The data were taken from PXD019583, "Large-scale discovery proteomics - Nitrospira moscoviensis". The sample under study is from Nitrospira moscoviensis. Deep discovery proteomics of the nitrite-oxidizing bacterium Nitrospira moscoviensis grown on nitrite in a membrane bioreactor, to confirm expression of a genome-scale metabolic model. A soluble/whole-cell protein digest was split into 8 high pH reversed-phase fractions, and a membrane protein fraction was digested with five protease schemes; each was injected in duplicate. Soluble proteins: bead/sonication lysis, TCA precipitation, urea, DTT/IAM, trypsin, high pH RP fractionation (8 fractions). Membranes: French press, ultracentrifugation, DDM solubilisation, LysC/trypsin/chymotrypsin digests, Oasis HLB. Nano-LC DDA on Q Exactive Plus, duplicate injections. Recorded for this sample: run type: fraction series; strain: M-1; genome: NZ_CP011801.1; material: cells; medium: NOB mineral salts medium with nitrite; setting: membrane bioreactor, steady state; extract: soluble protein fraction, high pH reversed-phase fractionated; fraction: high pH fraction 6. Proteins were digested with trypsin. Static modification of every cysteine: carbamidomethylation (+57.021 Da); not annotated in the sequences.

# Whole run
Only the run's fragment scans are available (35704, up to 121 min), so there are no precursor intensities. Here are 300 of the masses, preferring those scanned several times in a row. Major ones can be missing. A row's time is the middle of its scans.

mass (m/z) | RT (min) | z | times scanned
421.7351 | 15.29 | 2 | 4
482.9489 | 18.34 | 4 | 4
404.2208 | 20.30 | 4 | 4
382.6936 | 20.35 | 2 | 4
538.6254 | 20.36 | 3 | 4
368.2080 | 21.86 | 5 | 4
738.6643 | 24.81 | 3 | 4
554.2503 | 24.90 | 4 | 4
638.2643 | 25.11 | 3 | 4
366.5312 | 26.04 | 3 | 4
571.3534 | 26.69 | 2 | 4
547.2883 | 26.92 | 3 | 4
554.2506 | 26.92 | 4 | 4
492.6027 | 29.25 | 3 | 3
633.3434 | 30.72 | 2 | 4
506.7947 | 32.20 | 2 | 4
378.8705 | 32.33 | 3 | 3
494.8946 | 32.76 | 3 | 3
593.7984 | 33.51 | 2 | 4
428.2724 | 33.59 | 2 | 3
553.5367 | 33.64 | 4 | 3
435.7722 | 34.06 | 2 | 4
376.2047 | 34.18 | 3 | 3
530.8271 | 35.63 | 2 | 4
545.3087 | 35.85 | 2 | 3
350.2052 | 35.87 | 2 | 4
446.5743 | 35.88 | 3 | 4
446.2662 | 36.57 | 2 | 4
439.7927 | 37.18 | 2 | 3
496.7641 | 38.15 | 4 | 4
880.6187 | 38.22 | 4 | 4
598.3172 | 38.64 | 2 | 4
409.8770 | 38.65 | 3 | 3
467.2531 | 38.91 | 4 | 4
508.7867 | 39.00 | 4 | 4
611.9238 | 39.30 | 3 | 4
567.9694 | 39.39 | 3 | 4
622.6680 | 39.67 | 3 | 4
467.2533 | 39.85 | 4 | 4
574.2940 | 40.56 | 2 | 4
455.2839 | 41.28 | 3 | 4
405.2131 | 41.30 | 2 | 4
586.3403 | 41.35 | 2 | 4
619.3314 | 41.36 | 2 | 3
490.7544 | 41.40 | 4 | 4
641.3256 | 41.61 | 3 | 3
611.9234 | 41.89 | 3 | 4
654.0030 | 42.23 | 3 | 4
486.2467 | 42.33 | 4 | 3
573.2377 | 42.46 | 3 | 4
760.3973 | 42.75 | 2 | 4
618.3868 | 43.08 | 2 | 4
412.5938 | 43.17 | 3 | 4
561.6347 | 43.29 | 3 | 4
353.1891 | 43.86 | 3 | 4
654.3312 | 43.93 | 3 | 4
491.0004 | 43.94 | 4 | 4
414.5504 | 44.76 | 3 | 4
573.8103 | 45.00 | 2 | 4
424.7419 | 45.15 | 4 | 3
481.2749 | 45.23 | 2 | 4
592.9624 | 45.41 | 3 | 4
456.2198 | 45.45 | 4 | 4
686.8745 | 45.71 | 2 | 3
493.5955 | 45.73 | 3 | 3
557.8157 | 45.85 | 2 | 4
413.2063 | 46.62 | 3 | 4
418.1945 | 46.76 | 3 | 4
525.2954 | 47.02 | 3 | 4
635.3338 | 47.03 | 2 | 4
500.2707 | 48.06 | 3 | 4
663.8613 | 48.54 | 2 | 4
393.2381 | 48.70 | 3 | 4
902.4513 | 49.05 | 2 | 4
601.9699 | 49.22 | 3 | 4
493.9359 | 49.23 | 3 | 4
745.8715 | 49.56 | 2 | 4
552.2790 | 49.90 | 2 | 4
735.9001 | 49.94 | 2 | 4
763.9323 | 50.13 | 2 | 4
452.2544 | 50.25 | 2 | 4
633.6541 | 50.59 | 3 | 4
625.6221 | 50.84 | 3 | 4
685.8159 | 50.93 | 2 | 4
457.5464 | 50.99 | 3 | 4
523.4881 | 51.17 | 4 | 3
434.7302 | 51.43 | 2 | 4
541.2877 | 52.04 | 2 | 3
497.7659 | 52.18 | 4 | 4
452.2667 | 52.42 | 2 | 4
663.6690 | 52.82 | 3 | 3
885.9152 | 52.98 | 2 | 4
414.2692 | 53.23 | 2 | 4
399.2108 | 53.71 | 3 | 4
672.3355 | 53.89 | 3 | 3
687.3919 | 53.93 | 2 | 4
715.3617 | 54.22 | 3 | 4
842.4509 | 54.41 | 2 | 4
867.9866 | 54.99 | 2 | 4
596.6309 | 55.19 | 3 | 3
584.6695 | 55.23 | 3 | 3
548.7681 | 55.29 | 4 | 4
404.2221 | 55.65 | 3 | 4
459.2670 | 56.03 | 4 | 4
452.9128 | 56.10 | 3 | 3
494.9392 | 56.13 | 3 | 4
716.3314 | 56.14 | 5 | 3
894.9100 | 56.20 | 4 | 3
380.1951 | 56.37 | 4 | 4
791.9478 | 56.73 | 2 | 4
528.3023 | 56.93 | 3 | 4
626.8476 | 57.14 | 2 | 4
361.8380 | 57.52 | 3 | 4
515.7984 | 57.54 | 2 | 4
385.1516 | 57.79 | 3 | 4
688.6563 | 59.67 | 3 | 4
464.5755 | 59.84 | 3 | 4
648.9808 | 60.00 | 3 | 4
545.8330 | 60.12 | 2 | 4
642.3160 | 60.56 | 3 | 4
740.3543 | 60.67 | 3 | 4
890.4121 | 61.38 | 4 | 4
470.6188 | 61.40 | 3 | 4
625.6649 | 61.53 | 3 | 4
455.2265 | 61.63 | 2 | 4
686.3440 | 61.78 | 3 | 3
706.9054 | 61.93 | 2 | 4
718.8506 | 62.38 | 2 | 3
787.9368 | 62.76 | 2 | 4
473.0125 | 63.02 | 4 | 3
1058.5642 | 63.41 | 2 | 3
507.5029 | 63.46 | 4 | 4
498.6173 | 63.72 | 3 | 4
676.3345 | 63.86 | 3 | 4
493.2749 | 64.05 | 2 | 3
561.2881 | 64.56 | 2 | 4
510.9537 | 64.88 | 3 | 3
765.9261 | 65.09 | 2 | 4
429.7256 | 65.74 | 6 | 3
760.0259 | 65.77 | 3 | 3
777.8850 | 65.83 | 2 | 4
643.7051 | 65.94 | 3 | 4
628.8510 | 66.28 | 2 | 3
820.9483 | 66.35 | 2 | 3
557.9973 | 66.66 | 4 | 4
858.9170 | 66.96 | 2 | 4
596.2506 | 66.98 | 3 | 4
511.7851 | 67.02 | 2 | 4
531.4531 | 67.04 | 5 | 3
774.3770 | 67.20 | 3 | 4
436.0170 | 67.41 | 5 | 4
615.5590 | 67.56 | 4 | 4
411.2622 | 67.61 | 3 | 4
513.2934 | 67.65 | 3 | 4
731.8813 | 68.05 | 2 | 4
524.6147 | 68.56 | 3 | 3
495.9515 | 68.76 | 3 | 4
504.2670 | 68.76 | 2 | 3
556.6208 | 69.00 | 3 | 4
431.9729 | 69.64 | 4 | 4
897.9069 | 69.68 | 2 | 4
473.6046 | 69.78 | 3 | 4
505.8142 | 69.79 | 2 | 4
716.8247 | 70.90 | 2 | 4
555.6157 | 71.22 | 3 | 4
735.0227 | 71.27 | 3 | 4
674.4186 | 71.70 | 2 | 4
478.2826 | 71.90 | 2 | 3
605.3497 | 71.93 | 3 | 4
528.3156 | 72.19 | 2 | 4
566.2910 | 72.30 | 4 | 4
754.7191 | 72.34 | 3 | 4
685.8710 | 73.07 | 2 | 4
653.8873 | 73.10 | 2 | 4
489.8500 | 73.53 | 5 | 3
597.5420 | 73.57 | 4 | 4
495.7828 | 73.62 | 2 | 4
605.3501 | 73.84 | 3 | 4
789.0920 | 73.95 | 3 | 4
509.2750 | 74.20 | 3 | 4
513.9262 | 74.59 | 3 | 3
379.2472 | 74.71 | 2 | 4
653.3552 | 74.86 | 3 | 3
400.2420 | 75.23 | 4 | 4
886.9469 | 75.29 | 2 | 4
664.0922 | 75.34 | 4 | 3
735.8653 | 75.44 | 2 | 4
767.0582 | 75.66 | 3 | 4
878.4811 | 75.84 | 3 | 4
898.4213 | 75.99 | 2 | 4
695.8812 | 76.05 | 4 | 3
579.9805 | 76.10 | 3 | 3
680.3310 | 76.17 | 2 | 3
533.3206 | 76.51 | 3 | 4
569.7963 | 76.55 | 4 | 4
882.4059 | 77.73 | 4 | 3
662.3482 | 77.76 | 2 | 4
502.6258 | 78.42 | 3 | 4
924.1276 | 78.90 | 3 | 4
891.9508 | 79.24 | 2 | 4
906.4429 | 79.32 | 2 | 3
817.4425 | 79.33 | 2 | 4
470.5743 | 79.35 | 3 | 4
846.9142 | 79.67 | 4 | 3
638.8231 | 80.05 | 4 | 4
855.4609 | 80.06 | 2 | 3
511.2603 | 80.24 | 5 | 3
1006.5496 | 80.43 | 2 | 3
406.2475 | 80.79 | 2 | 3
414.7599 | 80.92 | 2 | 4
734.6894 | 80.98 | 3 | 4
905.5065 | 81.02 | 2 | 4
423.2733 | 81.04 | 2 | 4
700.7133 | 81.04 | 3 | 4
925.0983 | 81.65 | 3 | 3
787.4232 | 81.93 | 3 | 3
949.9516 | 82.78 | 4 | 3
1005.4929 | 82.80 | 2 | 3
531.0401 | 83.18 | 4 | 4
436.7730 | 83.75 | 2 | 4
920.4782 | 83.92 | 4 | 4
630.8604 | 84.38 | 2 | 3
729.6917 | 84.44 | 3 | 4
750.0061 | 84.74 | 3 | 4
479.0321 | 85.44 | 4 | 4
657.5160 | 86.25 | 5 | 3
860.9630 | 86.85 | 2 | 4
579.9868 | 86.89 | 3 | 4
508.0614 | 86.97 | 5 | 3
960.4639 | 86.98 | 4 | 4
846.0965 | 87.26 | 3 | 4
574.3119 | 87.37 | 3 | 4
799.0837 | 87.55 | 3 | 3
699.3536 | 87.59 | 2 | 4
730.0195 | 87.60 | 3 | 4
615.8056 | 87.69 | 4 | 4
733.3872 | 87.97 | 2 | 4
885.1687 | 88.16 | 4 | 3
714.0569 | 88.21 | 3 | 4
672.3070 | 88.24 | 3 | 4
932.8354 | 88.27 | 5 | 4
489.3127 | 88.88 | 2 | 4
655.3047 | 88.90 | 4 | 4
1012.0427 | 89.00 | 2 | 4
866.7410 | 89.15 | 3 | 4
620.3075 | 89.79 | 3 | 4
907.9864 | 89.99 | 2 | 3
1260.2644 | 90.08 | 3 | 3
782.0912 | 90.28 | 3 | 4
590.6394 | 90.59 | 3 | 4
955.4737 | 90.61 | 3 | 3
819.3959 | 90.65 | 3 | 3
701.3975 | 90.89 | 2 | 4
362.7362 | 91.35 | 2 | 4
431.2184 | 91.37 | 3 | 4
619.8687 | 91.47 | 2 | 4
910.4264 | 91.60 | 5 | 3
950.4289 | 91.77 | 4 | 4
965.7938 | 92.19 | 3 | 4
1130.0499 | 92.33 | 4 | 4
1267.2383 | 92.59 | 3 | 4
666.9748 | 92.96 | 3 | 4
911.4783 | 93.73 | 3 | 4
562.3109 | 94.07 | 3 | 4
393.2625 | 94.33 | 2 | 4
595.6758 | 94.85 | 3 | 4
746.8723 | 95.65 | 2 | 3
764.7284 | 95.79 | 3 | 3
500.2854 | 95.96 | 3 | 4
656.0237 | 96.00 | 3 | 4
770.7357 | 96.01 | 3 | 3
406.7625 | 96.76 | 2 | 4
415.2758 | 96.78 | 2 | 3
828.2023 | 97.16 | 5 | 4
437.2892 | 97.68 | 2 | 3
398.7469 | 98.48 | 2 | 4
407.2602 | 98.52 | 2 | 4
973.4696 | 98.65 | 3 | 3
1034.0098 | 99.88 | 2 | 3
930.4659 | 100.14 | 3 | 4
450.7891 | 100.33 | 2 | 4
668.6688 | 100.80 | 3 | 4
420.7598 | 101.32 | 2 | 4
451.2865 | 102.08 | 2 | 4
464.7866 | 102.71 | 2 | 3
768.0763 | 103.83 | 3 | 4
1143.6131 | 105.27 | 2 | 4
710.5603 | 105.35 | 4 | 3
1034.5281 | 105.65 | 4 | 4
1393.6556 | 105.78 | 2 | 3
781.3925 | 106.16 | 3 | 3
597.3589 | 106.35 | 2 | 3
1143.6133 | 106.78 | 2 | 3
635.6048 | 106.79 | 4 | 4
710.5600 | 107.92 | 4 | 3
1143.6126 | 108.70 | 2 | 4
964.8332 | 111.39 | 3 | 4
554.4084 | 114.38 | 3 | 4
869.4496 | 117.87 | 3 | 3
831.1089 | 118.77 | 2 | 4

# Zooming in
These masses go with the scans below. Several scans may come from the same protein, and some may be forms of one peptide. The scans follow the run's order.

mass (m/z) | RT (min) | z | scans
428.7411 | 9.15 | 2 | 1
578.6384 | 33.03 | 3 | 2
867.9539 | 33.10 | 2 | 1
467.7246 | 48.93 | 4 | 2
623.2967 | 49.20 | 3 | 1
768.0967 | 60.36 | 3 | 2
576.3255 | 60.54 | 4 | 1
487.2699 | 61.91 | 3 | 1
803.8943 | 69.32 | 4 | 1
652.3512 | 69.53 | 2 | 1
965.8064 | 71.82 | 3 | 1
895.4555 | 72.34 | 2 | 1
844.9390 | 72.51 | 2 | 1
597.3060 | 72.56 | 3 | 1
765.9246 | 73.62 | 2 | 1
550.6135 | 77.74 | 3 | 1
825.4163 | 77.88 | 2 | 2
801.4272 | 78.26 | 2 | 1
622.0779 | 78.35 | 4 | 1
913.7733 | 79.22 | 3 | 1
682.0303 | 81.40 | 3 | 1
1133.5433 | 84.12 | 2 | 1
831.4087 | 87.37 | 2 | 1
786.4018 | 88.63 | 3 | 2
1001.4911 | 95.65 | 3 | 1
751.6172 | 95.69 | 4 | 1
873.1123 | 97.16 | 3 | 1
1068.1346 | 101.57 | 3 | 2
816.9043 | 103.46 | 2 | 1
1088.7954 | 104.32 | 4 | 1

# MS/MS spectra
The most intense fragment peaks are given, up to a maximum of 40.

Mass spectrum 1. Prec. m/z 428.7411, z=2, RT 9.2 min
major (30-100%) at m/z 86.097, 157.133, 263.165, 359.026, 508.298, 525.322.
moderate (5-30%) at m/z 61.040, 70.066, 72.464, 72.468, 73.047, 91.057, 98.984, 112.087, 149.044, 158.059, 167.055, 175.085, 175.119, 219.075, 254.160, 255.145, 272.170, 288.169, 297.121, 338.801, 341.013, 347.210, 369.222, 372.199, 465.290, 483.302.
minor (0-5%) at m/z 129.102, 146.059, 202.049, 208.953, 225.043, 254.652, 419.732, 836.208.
Best hit: no peptide assigned

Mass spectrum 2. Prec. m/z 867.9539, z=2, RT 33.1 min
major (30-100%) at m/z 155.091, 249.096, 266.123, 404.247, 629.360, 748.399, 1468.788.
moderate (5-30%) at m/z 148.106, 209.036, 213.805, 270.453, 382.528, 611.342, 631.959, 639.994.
Best hit: HQTQFNVIHPQSGLK with an M+1 precursor
ID confidence: uncertain, 60%
Alternative assignments: anything else (uncertain, 40%)
Protein: Nucleotidyltransferase (NITMOv2_2600, A0A0K2GDI5), if the peptide is right
Matched peaks: {"b2-17": 249.096, "b2": 266.123, "y4": 404.247, "y6-18": 611.342, "y6": 629.360, "y7-18": 748.399, "y13": 1468.788}

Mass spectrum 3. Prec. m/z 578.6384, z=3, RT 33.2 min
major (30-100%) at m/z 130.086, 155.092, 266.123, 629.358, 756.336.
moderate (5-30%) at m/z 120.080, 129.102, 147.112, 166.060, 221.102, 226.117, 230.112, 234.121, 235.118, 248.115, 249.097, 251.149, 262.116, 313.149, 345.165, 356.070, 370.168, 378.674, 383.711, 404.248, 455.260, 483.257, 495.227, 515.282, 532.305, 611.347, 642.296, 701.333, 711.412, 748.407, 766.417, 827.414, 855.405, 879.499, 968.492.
Best hit: HQTQFNVIHPQSGLK
ID confidence: secure, 99%
Alternative assignments: -
Protein: Nucleotidyltransferase (NITMOv2_2600, A0A0K2GDI5)
Matched peaks: {"imm(F)": 120.080, "y1-18": 129.102, "y1-17": 130.086, "y1": 147.112, "int(PQ)": 226.117, "int(QT)": 230.112, "int(FN-28)": 234.121, "int(HP)": 235.118, "b4^2": 248.115, "b2-17": 249.097, "int(IH)": 251.149, "int(FN)": 262.116, "b2": 266.123, "int(PQS)": 313.149, "int(PQSG)": 370.168, "b6^2": 378.674, "y7^2": 383.711, "y4": 404.248, "int(PQSGL)": 483.257, "b4": 495.227, "y5-17": 515.282, "y5": 532.305, "y6-18": 611.347, "y6": 629.358, "b5": 642.296, "y7-18": 748.407, "b6": 756.336, "y7": 766.417, "a7": 827.414, "b7": 855.405, "y8": 879.499, "b8": 968.492}

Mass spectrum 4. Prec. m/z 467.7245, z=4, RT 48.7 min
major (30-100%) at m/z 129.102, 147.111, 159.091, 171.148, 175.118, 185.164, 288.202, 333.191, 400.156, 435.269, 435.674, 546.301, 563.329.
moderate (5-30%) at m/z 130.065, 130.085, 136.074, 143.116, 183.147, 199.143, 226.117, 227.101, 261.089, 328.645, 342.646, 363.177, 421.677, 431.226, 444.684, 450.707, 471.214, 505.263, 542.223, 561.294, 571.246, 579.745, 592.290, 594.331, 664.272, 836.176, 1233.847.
Best hit: EGPGHSHDAVNGFQFLR
ID confidence: probable, 90%
Alternative assignments: -
Protein: S-transferase (yqjG, A0A0K2GH94)
Matched peaks: {"y1": 175.118, "y2": 288.202, "b7-18^2": 342.646, "b8-18^2": 400.156, "y3": 435.269, "b9-18^2": 435.674, "b9^2": 444.684, "y4-17": 546.301, "y4": 563.329, "b12^2": 579.745}

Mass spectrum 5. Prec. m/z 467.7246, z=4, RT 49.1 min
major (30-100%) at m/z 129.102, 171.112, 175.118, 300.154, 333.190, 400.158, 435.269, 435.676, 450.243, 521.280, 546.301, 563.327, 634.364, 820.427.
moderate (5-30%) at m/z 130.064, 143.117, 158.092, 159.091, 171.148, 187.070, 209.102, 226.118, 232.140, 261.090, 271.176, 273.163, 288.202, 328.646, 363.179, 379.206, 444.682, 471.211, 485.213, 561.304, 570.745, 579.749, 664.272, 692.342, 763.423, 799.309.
The same precursor as scan 4 and at about the same time. Shared peaks include that scan's b9^2, b12^2, y1, y2, y3 and y4.
Best hit: EGPGHSHDAVNGFQFLR
ID confidence: probable, 90%
Alternative assignments: -
Protein: S-transferase (yqjG, A0A0K2GH94)
Matched peaks: {"int(AV-28)": 143.117, "y1-17": 158.092, "int(AV)": 171.112, "y1": 175.118, "b2": 187.070, "y2-17": 271.176, "y2": 288.202, "b8-18^2": 400.158, "y3": 435.269, "b9-18^2": 435.676, "b9^2": 444.682, "b10-18^2": 485.213, "y4-17": 546.301, "y4": 563.327, "b12-18^2": 570.745, "b12^2": 579.749, "b8-18": 799.309}

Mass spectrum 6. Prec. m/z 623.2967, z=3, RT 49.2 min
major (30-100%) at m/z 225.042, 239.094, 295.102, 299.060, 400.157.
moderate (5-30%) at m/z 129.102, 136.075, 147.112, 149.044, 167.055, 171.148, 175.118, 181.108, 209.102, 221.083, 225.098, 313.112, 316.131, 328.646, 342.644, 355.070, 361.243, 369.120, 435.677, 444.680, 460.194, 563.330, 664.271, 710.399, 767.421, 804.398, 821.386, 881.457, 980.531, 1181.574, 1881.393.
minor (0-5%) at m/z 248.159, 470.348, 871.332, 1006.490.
Same neutral mass as scan 4, in a different charge state and at about the same time. Recurring here: that scan's b9^2, y1 and y4.
Best hit: EGPGHSHDAVNGFQFLR
ID confidence: probable, 90%
Alternative assignments: -
Protein: S-transferase (yqjG, A0A0K2GH94)
Matched peaks: {"y1": 175.118, "b7-18^2": 342.644, "b8-18^2": 400.157, "b9-18^2": 435.677, "b9^2": 444.680, "b5-18": 460.194, "y4": 563.330, "y5": 710.399, "y6": 767.421, "y7": 881.457, "y8": 980.531}

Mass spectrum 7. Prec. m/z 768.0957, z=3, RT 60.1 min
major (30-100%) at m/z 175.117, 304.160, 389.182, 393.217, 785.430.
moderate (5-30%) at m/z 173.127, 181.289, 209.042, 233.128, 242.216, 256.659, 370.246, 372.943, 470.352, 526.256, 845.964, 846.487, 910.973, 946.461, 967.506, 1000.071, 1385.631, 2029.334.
Best hit: LKQLEHVIGLTAVDPIRDER
ID confidence: probable, 90%
Alternative assignments: -
Protein: S-transferase (yqjG, A0A0K2GH94)
Matched peaks: {"y1": 175.117, "y2": 304.160, "b3": 370.246, "y6^2": 393.217, "y6": 785.430, "y15^2": 845.964, "b18^2": 1000.071}

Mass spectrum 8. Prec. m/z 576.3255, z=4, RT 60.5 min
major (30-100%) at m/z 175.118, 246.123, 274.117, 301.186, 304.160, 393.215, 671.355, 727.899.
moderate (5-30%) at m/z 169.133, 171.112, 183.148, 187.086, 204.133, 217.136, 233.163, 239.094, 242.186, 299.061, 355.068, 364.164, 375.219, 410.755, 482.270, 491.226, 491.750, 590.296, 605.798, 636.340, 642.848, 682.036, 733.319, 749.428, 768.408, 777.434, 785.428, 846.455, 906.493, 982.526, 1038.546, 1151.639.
Same neutral mass as scan 7, in a different charge state and at about the same time. Shared peaks include that scan's y1, y2, y6 and y6^2.
Best hit: LKQLEHVIGLTAVDPIRDER
ID confidence: probable, 90%
Alternative assignments: -
Protein: S-transferase (yqjG, A0A0K2GH94)
Matched peaks: {"int(IG)": 171.112, "y1": 175.118, "b4-18^2": 233.163, "b2": 242.186, "y2": 304.160, "b6^2": 375.219, "y6^2": 393.215, "int(DPIR)": 482.270, "y8-17^2": 491.750, "y11^2": 642.848, "y12^2": 671.355, "y13^2": 727.899, "b6": 749.428, "y14^2": 777.434, "y6": 785.428, "prec^2": 1151.639}

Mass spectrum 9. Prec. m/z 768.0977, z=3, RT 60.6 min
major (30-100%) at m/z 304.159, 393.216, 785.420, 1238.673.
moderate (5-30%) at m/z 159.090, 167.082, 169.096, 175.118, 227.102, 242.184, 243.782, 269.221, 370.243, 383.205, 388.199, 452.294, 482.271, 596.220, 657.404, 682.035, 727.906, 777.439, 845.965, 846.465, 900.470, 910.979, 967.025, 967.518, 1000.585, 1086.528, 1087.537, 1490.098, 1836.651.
The same neutral mass as scan 8, at another charge and at about the same time. Shared peaks include scan 8's b2, y1, y2, y6, y6^2, y13^2 and y14^2.
Best hit: LKQLEHVIGLTAVDPIRDER
ID confidence: probable, 90%
Alternative assignments: -
Protein: S-transferase (yqjG, A0A0K2GH94)
Matched peaks: {"y1": 175.118, "b2": 242.184, "y2": 304.159, "b3": 370.243, "y6^2": 393.216, "int(DPIR)": 482.271, "y13^2": 727.906, "y14^2": 777.439, "y6": 785.420, "y15^2": 845.965, "y15^2 13C": 846.465, "y7": 900.470, "y17^2": 967.025, "y17^2 13C": 967.518, "b9-18": 1000.585}

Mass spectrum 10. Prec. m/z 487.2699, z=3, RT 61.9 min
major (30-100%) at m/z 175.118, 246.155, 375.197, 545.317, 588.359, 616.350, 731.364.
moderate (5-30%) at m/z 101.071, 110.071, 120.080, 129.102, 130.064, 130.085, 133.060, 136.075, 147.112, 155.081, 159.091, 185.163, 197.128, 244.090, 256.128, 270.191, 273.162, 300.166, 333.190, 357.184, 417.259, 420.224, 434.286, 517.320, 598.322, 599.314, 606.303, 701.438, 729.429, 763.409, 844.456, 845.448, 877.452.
Best hit: RLFQALDQLEAR
ID confidence: secure, 99%
Alternative assignments: -
Protein: S-transferase (yqjG, A0A0K2GH94)
Matched peaks: {"imm(Q)": 101.071, "imm(F)": 120.080, "y1": 175.118, "int(DQ)": 244.090, "y2": 246.155, "b2": 270.191, "b4^2": 273.162, "b5-17^2": 300.166, "y3-18": 357.184, "y3": 375.197, "b3": 417.259, "a4": 517.320, "b4": 545.317, "a5": 588.359, "y5-18": 598.322, "y5-17": 599.314, "b5": 616.350, "a6": 701.438, "b6": 729.429, "y6": 731.364, "b7": 844.456}

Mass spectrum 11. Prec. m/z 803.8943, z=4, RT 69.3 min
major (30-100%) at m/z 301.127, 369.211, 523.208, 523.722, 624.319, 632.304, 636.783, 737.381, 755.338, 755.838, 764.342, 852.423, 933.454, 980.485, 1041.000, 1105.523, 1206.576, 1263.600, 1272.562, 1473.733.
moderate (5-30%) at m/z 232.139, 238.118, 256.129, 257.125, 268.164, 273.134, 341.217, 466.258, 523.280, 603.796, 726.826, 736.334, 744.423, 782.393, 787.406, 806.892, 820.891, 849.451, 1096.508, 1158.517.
Best hit: HYYITHDDINPTGIVPIGPEQDLTGPHGR
ID confidence: secure, 99%
Alternative assignments: -
Protein: S-transferase (yqjG, A0A0K2GH94)
Matched peaks: {"y2": 232.139, "int(PTG-18)": 238.118, "int(PTG)": 256.129, "int(PIG)": 268.164, "a2": 273.134, "b2": 301.127, "y7^2": 369.211, "y4": 466.258, "y5": 523.280, "y11^2": 603.796, "y6": 624.319, "y12^2": 632.304, "b10^2": 636.783, "b12-18^2": 726.826, "y14^2": 737.381, "b13-18^2": 755.338, "b13-17^2": 755.838, "b13^2": 764.342, "b14^2": 820.891, "y8": 852.423, "y9": 980.485, "b9": 1158.517, "y11": 1206.576, "y12": 1263.600, "b10": 1272.562, "y14": 1473.733}

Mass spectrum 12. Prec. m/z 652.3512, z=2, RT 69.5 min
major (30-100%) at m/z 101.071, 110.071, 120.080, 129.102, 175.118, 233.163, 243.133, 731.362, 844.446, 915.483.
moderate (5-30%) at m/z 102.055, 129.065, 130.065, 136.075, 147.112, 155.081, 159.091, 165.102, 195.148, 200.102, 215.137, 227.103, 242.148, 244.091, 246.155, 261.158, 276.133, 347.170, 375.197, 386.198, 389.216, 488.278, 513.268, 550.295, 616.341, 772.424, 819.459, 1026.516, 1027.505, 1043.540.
Relative to scan 10, the neutral mass is about 156.10 Da lighter. The peaks in common include scan 10's y1, y2, y3 and y6. Shifted by that mass: scan 10's b3 to 261.158 (b2 here), b4 to 389.216 (b3 here).
Best hit: LFQALDQLEAR
ID confidence: secure, 99%
Alternative assignments: -
Protein: S-transferase (yqjG, A0A0K2GH94)
Matched peaks: {"imm(Q)": 101.071, "imm(E)": 102.055, "imm(F)": 120.080, "y1": 175.118, "int(QA)": 200.102, "int(LE-28)": 215.137, "a2": 233.163, "int(QL)": 242.148, "int(LE)": 243.133, "int(DQ)": 244.091, "y2": 246.155, "b2": 261.158, "int(FQ)": 276.133, "int(FQA)": 347.170, "y3": 375.197, "b3": 389.216, "y4": 488.278, "y9-18^2": 513.268, "y5": 616.341, "y6": 731.362, "y7": 844.446, "y8": 915.483, "y9-17": 1026.516, "y9": 1043.540}

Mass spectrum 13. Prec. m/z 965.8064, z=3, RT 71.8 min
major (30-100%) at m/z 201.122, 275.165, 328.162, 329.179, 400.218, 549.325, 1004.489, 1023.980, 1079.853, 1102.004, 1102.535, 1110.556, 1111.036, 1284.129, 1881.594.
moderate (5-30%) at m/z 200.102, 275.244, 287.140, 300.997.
Best hit: TVQAQFPDEQSTAGEFLRQPDAFRR with an M+1 precursor
ID confidence: probable, 90%
Alternative assignments: -
Protein: S-transferase (yqjG, A0A0K2GH94)
Matched peaks: {"b2": 201.122, "y4^2": 275.165, "int(QAQ)": 328.162, "b3": 329.179, "b4": 400.218, "y4": 549.325, "y17^2": 1004.489, "y19^2": 1110.556}

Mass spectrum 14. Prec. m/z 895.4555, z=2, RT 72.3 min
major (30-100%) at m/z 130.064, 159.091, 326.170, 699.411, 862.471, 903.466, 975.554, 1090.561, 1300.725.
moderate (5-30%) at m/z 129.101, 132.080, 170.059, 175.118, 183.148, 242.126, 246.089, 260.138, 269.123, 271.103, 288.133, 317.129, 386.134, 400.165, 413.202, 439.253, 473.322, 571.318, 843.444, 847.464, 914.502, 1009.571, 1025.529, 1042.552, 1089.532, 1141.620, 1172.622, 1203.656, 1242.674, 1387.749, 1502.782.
Best hit: WTDSPLDLYPEGLRK
ID confidence: secure, 99%
Alternative assignments: -
Protein: S-transferase (yqjG, A0A0K2GH94)
Matched peaks: {"y1-18": 129.101, "imm(W)": 159.091, "a2": 260.138, "b2": 288.133, "int(PLD)": 326.170, "int(DSPL)": 413.202, "int(PLDL)": 439.253, "y4": 473.322, "y6": 699.411, "y7": 862.471, "y8": 975.554, "y10": 1203.656, "y11": 1300.725, "y12": 1387.749, "y13": 1502.782}

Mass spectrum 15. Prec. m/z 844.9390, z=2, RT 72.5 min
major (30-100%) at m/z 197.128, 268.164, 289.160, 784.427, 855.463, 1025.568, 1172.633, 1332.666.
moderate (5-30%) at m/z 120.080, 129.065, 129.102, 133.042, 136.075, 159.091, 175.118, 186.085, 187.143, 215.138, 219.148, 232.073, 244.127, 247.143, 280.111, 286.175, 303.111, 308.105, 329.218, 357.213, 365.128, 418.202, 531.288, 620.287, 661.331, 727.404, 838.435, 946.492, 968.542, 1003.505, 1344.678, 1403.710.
Best hit: LTAACFGIAGPVIENR
ID confidence: secure, 99%
Alternative assignments: -
Protein: Glucokinase (glk, A0A0K2G7X1)
Matched peaks: {"imm(F)": 120.080, "int(AG)": 129.065, "imm(C(cam))": 133.042, "y1": 175.118, "a2": 187.143, "b2-18": 197.128, "b2": 215.138, "int(AC)": 232.073, "int(TAA)": 244.127, "b3-18": 268.164, "int(CF-28)": 280.111, "b3": 286.175, "y2": 289.160, "int(AAC)": 303.111, "int(CF)": 308.105, "a4": 329.218, "b4": 357.213, "int(CFG)": 365.128, "y3": 418.202, "y4": 531.288, "y6": 727.404, "y7": 784.427, "y8-17": 838.435, "y8": 855.463, "y9": 968.542, "y10": 1025.568, "y11": 1172.633, "y12": 1332.666, "y13": 1403.710}

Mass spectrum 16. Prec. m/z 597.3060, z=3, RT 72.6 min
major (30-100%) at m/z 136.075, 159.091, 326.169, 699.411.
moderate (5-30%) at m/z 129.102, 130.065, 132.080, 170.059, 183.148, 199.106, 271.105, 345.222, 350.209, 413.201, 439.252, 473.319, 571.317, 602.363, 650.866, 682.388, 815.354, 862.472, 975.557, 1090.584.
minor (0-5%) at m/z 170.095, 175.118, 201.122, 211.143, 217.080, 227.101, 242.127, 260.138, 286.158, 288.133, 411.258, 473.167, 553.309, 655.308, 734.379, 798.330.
Same neutral mass as scan 14, in a different charge state and at about the same time. Shared peaks include scan 14's b2, y4, y6, y7 and y8.
Best hit: WTDSPLDLYPEGLRK
ID confidence: secure, 99%
Alternative assignments: -
Protein: S-transferase (yqjG, A0A0K2GH94)
Matched peaks: {"y1-18": 129.102, "imm(Y)": 136.075, "imm(W)": 159.091, "int(PL-28)": 183.148, "int(PE-28)": 199.106, "int(PL)": 211.143, "int(TD)": 217.080, "int(PE)": 227.101, "a2": 260.138, "b2": 288.133, "int(PLD)": 326.169, "y6^2": 350.209, "int(DSPL)": 413.201, "int(PLDL)": 439.252, "y4": 473.319, "int(PEGLR)": 553.309, "y5": 602.363, "y11^2": 650.866, "y6-17": 682.388, "y6": 699.411, "b7": 815.354, "y7": 862.472, "y8": 975.557, "y9": 1090.584}

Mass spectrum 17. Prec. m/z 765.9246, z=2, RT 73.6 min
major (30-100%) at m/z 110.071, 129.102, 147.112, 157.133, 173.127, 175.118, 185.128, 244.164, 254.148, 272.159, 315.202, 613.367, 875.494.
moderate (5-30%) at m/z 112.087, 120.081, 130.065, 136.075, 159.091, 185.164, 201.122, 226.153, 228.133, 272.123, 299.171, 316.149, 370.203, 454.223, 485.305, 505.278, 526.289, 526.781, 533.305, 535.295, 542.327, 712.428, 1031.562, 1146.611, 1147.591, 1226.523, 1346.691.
Best hit: ALSLDGVYVAGGIAPK
ID confidence: secure, 99%
Alternative assignments: -
Protein: Glucokinase (glk, A0A0K2G7X1)
Matched peaks: {"y1-18": 129.102, "imm(Y)": 136.075, "y1": 147.112, "a2": 157.133, "int(LS-28)": 173.127, "b2": 185.128, "int(LS)": 201.122, "y2-18": 226.153, "int(VAG)": 228.133, "y2": 244.164, "b3-18": 254.148, "int(DGV)": 272.123, "b3": 272.159, "int(AGGI)": 299.171, "y3": 315.202, "int(SLD)": 316.149, "y5": 485.305, "y6": 542.327, "y7": 613.367, "y8": 712.428, "y9": 875.494, "y12": 1146.611}

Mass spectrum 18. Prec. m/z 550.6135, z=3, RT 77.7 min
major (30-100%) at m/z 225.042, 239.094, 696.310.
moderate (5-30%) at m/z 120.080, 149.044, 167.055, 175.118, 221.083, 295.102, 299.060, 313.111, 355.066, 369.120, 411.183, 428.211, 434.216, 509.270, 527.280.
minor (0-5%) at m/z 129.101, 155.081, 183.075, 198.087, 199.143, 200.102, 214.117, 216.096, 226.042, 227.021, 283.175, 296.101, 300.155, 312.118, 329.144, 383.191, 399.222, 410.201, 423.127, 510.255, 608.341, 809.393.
Best hit: QAEVVVNTIFDCVR
ID confidence: secure, 99%
Alternative assignments: -
Protein: Integration host factor (IHF), DNA-binding protein, beta subunit (ihfB, A0A0K2G866)
Matched peaks: {"imm(F)": 120.080, "y1": 175.118, "b2-17": 183.075, "b2": 200.102, "int(AEV)": 300.155, "b3-17": 312.118, "b3": 329.144, "int(AEVV)": 399.222, "b4-18": 410.201, "b4-17": 411.183, "b4": 428.211, "y3": 434.216, "b5-18": 509.270, "b5-17": 510.255, "b5": 527.280, "b6-18": 608.341, "y5": 696.310, "y6": 809.393}

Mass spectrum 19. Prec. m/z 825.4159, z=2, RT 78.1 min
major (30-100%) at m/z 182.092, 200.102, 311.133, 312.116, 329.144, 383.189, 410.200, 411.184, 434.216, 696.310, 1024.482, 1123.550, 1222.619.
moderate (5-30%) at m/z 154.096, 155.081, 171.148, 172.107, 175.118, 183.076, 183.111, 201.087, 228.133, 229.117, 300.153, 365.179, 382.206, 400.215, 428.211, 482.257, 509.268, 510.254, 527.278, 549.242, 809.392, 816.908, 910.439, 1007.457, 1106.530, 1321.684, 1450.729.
The same neutral mass as scan 18, at another charge and at about the same time. Shared peaks include that scan's b2, b3, b4, b5, y1, y3, y5 and y6.
Best hit: QAEVVVNTIFDCVR
ID confidence: secure, 99%
Alternative assignments: -
Protein: Integration host factor (IHF), DNA-binding protein, beta subunit (ihfB, A0A0K2G866)
Matched peaks: {"a2": 172.107, "y1": 175.118, "b2-18": 182.092, "b2-17": 183.076, "b2": 200.102, "int(AE)": 201.087, "int(EV)": 229.117, "int(AEV)": 300.153, "b3-18": 311.133, "b3-17": 312.116, "b3": 329.144, "a4": 400.215, "b4-18": 410.200, "b4-17": 411.184, "b4": 428.211, "y3": 434.216, "b5-18": 509.268, "b5-17": 510.254, "b5": 527.278, "y4": 549.242, "y5": 696.310, "y6": 809.392, "prec-17^2": 816.908, "y7": 910.439, "y8-17": 1007.457, "y8": 1024.482, "y9-17": 1106.530, "y9": 1123.550, "y10": 1222.619, "y11": 1321.684, "y12": 1450.729}

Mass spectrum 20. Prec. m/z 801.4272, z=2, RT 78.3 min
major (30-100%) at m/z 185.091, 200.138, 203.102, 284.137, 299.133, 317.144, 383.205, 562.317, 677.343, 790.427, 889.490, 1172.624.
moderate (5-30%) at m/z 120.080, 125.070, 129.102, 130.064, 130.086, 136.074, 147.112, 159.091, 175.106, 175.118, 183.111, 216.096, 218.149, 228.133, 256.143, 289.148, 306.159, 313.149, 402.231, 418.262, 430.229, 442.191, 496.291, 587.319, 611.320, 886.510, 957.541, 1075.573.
Best hit: TTNLPWVIDGSSIAK
ID confidence: secure, 99%
Alternative assignments: -
Protein: Glucokinase (glk, A0A0K2G7X1)
Matched peaks: {"y1-18": 129.102, "y1-17": 130.086, "y1": 147.112, "imm(W)": 159.091, "a2": 175.106, "b2-18": 185.091, "y2-18": 200.138, "b2": 203.102, "int(TN)": 216.096, "y2": 218.149, "int(NL)": 228.133, "int(PW-28)": 256.143, "int(PW)": 284.137, "a3": 289.148, "b3-18": 299.133, "b3": 317.144, "int(PWV)": 383.205, "a4": 402.231, "y4": 418.262, "b4": 430.229, "int(LPWV)": 496.291, "y6": 562.317, "int(PWVID)": 611.320, "y7": 677.343, "y8": 790.427, "y9": 889.490, "y10": 1075.573, "y11": 1172.624}

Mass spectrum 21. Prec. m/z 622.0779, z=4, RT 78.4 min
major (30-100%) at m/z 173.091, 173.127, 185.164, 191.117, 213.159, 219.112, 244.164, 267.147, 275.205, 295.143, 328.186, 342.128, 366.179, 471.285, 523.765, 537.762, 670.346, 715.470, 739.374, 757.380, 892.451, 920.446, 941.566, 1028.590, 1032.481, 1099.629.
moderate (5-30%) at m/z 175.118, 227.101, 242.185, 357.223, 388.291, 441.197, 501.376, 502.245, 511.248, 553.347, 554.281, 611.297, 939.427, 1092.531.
Best hit: SLRPTDSYTAFFASPEDVIIKK
ID confidence: secure, 99%
Alternative assignments: -
Protein: Nucleotidyltransferase (NITMOv2_2600, A0A0K2GDI5)
Matched peaks: {"int(TA)": 173.091, "a2": 173.127, "int(VI-28)": 185.164, "int(AF-28)": 191.117, "int(VI)": 213.159, "int(AF)": 219.112, "int(PE)": 227.101, "int(IK)": 242.185, "int(FF-28)": 267.147, "y2": 275.205, "int(FF)": 295.143, "int(DVI)": 328.186, "int(PED)": 342.128, "b3": 357.223, "int(AFF)": 366.179, "y3": 388.291, "int(PEDV)": 441.197, "y8^2": 471.285, "y4": 501.376, "b9-18^2": 502.245, "b9^2": 511.248, "b10-18^2": 537.762, "int(PEDVI)": 554.281, "b11-18^2": 611.297, "b6": 670.346, "y6": 715.470, "b7-18": 739.374, "b7": 757.380, "a8": 892.451, "b8": 920.446, "y8": 941.566, "y9": 1028.590, "b10": 1092.531, "y10": 1099.629}

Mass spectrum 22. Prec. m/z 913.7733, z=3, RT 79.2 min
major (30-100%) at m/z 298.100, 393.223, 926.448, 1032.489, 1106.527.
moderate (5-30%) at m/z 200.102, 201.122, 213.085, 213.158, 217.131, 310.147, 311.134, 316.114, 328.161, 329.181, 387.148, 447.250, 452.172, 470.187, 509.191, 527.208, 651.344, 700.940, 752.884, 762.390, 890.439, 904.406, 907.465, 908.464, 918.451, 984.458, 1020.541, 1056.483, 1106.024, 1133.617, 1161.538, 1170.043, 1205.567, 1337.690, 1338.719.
Best hit: TVQAQFPDEQSTAGEFLRQPDAFR with an M+1 precursor
ID confidence: probable, 90%
Alternative assignments: -
Protein: S-transferase (yqjG, A0A0K2GH94)
Matched peaks: {"b2": 201.122, "int(QAQ)": 328.161, "b3": 329.181, "y3": 393.223, "int(PDEQ)": 470.187, "y16^2": 926.448, "y18^2": 1032.489, "y19^2": 1106.024, "y19^2 13C": 1106.527, "y20-17^2": 1161.538, "y20^2": 1170.043, "y21^2": 1205.567}

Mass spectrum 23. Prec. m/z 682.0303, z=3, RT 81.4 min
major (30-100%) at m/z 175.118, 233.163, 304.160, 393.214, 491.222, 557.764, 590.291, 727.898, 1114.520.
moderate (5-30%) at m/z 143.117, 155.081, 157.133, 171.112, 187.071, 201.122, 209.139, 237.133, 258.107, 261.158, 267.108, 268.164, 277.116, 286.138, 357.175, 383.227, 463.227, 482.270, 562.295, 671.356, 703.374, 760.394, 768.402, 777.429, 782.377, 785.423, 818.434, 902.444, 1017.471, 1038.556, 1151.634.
Against scan 7, this peptide measures about 258.20 Da lighter. The peaks in common include scan 7's y1, y2, y6 and y6^2.
Best hit: [Gln->pyro-Glu]-QLEHVIGLTAVDPIRDER
ID confidence: probable, 90%
Alternative assignments: -
Protein: S-transferase (yqjG, A0A0K2GH94)
Matched peaks: {"int(IG-28)": 143.117, "int(IG)": 171.112, "y1": 175.118, "int(HV-28)": 209.139, "int(HV)": 237.133, "int(EH)": 267.108, "int(AVD)": 286.138, "y2": 304.160, "y6^2": 393.214, "a4": 463.227, "int(DPIR)": 482.270, "b4": 491.222, "a5": 562.295, "b5": 590.291, "y12^2": 671.356, "b6": 703.374, "y13^2": 727.898, "b7": 760.394, "y6-17": 768.402, "y14^2": 777.429, "y6": 785.423}

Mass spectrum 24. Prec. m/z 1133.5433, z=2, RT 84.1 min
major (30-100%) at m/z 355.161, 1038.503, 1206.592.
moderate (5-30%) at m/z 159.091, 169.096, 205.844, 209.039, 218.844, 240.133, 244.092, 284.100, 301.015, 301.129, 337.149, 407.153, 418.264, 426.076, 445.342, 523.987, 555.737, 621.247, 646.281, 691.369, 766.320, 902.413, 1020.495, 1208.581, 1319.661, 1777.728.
Best hit: WNPAADQYLPAPYSSADLTGK with an M+1 precursor
ID confidence: probable, 90%
Alternative assignments: -
Protein: Glycogen synthase (glgA, A0A0K2GFS6)
Matched peaks: {"imm(W)": 159.091, "int(PA)": 169.096, "int(PAA)": 240.133, "int(DQ)": 244.092, "b2-17": 284.100, "b2": 301.129, "int(PAAD)": 355.161, "int(DQY)": 407.153, "y4": 418.264, "int(PYSSAD)": 621.247, "int(PAADQY)": 646.281, "y7": 691.369, "b7-17": 766.320, "y10-18": 1020.495, "y10": 1038.503, "y12": 1206.592, "y13": 1319.661}

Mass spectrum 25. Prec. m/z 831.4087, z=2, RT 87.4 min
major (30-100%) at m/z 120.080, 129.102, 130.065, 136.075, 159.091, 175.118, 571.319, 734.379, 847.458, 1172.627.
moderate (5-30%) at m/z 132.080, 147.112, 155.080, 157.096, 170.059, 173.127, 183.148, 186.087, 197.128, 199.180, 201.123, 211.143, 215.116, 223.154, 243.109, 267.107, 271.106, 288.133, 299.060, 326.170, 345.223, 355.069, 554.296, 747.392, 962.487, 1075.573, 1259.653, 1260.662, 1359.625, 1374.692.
Relative to scan 16, this peptide measures about 128.09 Da lighter. The peaks in common include scan 16's b2. Moved by the same mass: that scan's y4 to 345.223 (y3 here), y6 to 571.319 (y5 here), y7 to 734.379 (y6 here), y8 to 847.458 (y7 here), y9 to 962.487 (y8 here).
Best hit: WTDSPLDLYPEGLR
ID confidence: secure, 99%
Alternative assignments: -
Protein: S-transferase (yqjG, A0A0K2GH94)
Matched peaks: {"imm(Y)": 136.075, "imm(W)": 159.091, "y1": 175.118, "int(PL-28)": 183.148, "int(PL)": 211.143, "b2": 288.133, "int(PLD)": 326.170, "y3": 345.223, "y5-17": 554.296, "y5": 571.319, "y6": 734.379, "y7": 847.458, "y8": 962.487, "y9": 1075.573, "y10": 1172.627, "y11": 1259.653, "y12": 1374.692}

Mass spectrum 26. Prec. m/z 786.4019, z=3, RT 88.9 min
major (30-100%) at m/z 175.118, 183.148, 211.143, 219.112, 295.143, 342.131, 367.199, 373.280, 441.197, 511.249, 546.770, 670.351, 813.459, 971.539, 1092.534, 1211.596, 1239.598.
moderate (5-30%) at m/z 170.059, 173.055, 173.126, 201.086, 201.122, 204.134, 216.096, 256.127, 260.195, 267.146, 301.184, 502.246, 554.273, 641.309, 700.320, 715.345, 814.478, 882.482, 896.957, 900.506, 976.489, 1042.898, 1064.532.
Compared with scan 21, this peptide measures about 128.10 Da lighter. Recurring here: that scan's b6, b9^2 and b10. Shifted by that mass: scan 21's y3 to 260.195 (y2 here), y4 to 373.280 (y3 here), y9 to 900.506 (y8 here), y10 to 971.539 (y9 here).
Best hit: SLRPTDSYTAFFASPEDVIIK
ID confidence: secure, 99%
Alternative assignments: -
Protein: Nucleotidyltransferase (NITMOv2_2600, A0A0K2GDI5)
Matched peaks: {"a2": 173.126, "b2": 201.122, "int(AF)": 219.112, "int(ASP)": 256.127, "y2": 260.195, "int(FF-28)": 267.146, "int(FF)": 295.143, "int(PED)": 342.131, "y3": 373.280, "int(PEDV)": 441.197, "b9-18^2": 502.246, "b9^2": 511.249, "b10^2": 546.770, "b6": 670.351, "y8-18": 882.482, "y8": 900.506, "y9": 971.539, "a10": 1064.532, "b10": 1092.534, "a11": 1211.596, "b11": 1239.598}

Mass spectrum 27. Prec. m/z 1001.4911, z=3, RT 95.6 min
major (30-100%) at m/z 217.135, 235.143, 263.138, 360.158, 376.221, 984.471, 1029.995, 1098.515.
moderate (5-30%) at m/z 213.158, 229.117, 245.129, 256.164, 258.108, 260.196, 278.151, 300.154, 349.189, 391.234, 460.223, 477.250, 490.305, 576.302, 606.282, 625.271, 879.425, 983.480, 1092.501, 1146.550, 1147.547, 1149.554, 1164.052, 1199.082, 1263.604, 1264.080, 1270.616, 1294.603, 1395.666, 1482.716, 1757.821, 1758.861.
Best hit: VYLVEAMHGIMPNEDRDAAAIVEQAMK with an M+1 precursor
ID confidence: probable, 90%
Alternative assignments: -
Protein: Putative Mercuric reductase (NITMOv2_1011, A0A0K2G917)
Matched peaks: {"int(LV)": 213.158, "int(VE)": 229.117, "a2": 235.143, "b2-18": 245.129, "int(AAI)": 256.164, "int(EQ)": 258.108, "b2": 263.138, "y2": 278.151, "int(VEA)": 300.154, "y3": 349.189, "b3": 376.221, "y4-17": 460.223, "y4": 477.250, "y5": 606.282, "y16^2": 879.425, "y19^2": 1029.995, "b20^2": 1092.501, "y20^2": 1098.515, "y21^2": 1164.052, "y23^2": 1264.080, "y16": 1757.821}

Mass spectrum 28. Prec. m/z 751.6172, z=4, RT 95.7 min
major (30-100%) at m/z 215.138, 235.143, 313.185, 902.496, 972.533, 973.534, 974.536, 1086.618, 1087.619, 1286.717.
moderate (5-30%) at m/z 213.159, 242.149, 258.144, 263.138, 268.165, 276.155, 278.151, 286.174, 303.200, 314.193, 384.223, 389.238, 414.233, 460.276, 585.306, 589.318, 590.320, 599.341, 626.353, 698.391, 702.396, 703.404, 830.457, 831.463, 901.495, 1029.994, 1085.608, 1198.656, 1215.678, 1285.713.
Best hit: none found

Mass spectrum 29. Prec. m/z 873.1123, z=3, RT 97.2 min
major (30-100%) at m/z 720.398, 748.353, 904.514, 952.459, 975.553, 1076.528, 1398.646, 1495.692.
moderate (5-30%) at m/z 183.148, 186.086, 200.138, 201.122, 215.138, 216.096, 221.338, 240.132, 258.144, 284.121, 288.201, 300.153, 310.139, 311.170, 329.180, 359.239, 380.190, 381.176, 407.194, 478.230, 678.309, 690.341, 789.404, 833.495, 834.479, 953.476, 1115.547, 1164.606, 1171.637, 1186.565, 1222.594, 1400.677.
Best hit: LEHVAGLLAAFPPDAYYVSEDAIR
ID confidence: secure, 99%
Alternative assignments: -
Protein: Nucleotidyltransferase (NITMOv2_2600, A0A0K2GDI5)
Matched peaks: {"a2": 215.138, "b4^2": 240.132, "int(PDA)": 284.121, "y2": 288.201, "int(DAI)": 300.153, "int(PPD)": 310.139, "y3": 359.239, "b3": 380.190, "int(PPDA)": 381.176, "y6": 690.341, "b7": 720.398, "y13^2": 748.353, "y7": 789.404, "b9": 904.514, "y8": 952.459, "b10": 975.553, "y10": 1186.565, "y12": 1398.646, "y13": 1495.692}

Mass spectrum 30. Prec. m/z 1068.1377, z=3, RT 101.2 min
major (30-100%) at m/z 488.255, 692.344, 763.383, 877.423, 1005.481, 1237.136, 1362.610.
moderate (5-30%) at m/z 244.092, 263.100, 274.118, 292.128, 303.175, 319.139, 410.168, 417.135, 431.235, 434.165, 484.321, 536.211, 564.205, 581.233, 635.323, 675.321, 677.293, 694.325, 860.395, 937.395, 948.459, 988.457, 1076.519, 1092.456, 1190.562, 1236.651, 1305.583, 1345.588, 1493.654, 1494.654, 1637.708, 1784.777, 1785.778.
Best hit: no reliable match

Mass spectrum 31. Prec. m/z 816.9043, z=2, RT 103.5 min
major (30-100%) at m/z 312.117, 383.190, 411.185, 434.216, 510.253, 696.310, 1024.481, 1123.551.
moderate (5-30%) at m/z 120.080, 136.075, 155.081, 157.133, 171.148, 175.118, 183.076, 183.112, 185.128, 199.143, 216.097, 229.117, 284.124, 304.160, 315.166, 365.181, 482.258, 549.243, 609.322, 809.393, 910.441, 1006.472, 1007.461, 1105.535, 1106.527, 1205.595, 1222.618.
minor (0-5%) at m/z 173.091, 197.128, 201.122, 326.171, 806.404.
Relative to scan 19, this peptide measures about 17.02 Da lighter. The peaks in common include scan 19's y3, y4, y5, y6, y7, y8, y9 and y10. Moved by the same mass: that scan's b2 to 183.076, b3 to 312.117, b4 to 411.185, b5 to 510.253.
Best hit: [Gln->pyro-Glu]-QAEVVVNTIFDCVR
ID confidence: secure, 99%
Alternative assignments: -
Protein: Integration host factor (IHF), DNA-binding protein, beta subunit (ihfB, A0A0K2G866)
Matched peaks: {"imm(F)": 120.080, "a2": 155.081, "int(VV-28)": 171.148, "y1": 175.118, "b2": 183.076, "int(VV)": 199.143, "int(EV-28)": 201.122, "int(NT)": 216.097, "int(EV)": 229.117, "a3": 284.124, "b3": 312.117, "int(VNT)": 315.166, "a4": 383.190, "b4": 411.185, "y3": 434.216, "a5": 482.258, "b5": 510.253, "y4": 549.243, "b6": 609.322, "y5": 696.310, "b8-18": 806.404, "y6": 809.393, "y7": 910.441, "y8-18": 1006.472, "y8-17": 1007.461, "y8": 1024.481, "y9-18": 1105.535, "y9-17": 1106.527, "y9": 1123.551, "y10-17": 1205.595, "y10": 1222.618}

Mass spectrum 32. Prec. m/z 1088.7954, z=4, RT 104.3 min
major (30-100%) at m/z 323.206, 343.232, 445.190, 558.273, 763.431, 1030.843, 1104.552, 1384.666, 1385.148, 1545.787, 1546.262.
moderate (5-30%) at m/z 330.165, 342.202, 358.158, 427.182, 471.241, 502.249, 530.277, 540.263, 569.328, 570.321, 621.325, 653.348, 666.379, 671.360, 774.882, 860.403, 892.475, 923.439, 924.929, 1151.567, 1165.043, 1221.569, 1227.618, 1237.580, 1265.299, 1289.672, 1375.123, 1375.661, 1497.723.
Best hit: SLEDILVEFLTPPKPPTPLDAIDEGDEGEKPDEPPPEPVK with an M+2 precursor
ID confidence: probable, 90%
Alternative assignments: -
Protein: Glucokinase (glk, A0A0K2G7X1)
Matched peaks: {"int(PPK)": 323.206, "b3": 330.165, "int(DIL)": 342.202, "y3": 343.232, "int(LED)": 358.158, "b4-18": 427.182, "b4": 445.190, "int(LEDI)": 471.241, "a5": 530.277, "b5-18": 540.263, "b5": 558.273, "y5": 569.328, "int(PPTPLD)": 621.325, "b6-18": 653.348, "y6": 666.379, "b6": 671.360, "y7": 763.431, "y16^2": 860.403, "y8": 892.475, "y26^3": 923.439, "y17^2": 924.929, "y29^3": 1030.843, "y10": 1104.552, "y26-18^2": 1375.661, "y26^2": 1384.666}

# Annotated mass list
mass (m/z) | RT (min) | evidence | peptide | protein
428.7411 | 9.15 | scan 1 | unknown | -
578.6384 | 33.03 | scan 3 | HQTQFNVIHPQSGLK | Nucleotidyltransferase (A0A0K2GDI5)
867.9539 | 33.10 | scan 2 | HQTQFNVIHPQSGLK with an M+1 precursor (uncertain) | Nucleotidyltransferase (A0A0K2GDI5), if the peptide is right
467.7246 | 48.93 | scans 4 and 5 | EGPGHSHDAVNGFQFLR | yqjG
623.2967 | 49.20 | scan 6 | EGPGHSHDAVNGFQFLR | yqjG
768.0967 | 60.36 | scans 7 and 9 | LKQLEHVIGLTAVDPIRDER | yqjG
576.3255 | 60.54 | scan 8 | LKQLEHVIGLTAVDPIRDER | yqjG
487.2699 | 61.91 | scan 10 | RLFQALDQLEAR | yqjG
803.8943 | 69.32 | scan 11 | HYYITHDDINPTGIVPIGPEQDLTGPHGR | yqjG
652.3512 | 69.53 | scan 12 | LFQALDQLEAR | yqjG
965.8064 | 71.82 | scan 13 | TVQAQFPDEQSTAGEFLRQPDAFRR with an M+1 precursor | yqjG
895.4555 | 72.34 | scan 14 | WTDSPLDLYPEGLRK | yqjG
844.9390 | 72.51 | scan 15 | LTAACFGIAGPVIENR | glk
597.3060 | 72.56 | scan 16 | WTDSPLDLYPEGLRK | yqjG
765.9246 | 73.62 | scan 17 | ALSLDGVYVAGGIAPK | glk
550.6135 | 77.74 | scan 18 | QAEVVVNTIFDCVR | ihfB
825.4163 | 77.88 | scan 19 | QAEVVVNTIFDCVR | ihfB
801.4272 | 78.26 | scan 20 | TTNLPWVIDGSSIAK | glk
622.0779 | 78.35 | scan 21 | SLRPTDSYTAFFASPEDVIIKK | Nucleotidyltransferase (A0A0K2GDI5)
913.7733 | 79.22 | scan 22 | TVQAQFPDEQSTAGEFLRQPDAFR with an M+1 precursor | yqjG
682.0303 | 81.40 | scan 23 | [Gln->pyro-Glu]-QLEHVIGLTAVDPIRDER | yqjG
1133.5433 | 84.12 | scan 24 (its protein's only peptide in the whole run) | WNPAADQYLPAPYSSADLTGK with an M+1 precursor | glgA (rests on one peptide)
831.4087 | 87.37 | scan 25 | WTDSPLDLYPEGLR | yqjG
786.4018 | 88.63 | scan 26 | SLRPTDSYTAFFASPEDVIIK | Nucleotidyltransferase (A0A0K2GDI5)
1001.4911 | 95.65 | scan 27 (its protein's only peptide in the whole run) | VYLVEAMHGIMPNEDRDAAAIVEQAMK with an M+1 precursor | Putative Mercuric reductase (A0A0K2G917) (rests on one peptide)
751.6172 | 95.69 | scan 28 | unknown | -
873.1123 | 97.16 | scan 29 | LEHVAGLLAAFPPDAYYVSEDAIR | Nucleotidyltransferase (A0A0K2GDI5)
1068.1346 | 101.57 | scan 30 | unknown | -
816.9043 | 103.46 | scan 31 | [Gln->pyro-Glu]-QAEVVVNTIFDCVR | ihfB
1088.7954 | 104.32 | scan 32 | SLEDILVEFLTPPKPPTPLDAIDEGDEGEKPDEPPPEPVK with an M+2 precursor | glk

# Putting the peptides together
- Scans 3, 21, 26 and 29: 4 peptides of Nucleotidyltransferase (NITMOv2_2600, A0A0K2GDI5). These scans cover residues 49-72, 77-91 and 112-133 of its 189 residues. Scan 2 may belong here too.
- Scans 4, 5, 6, 7, 8, 9, 10, 11, 12, 13, 14, 16, 22, 23 and 25: 10 peptides of S-transferase (yqjG, A0A0K2GH94). These scans cover residues 2-26, 63-82, 88-104, 150-164, 199-210 and 282-310 of its 314 residues.
- Scans 15, 17, 20 and 32: 4 peptides of Glucokinase (glk, A0A0K2G7X1). These scans cover residues 39-94, 97-111 and 284-299 of its 355 residues.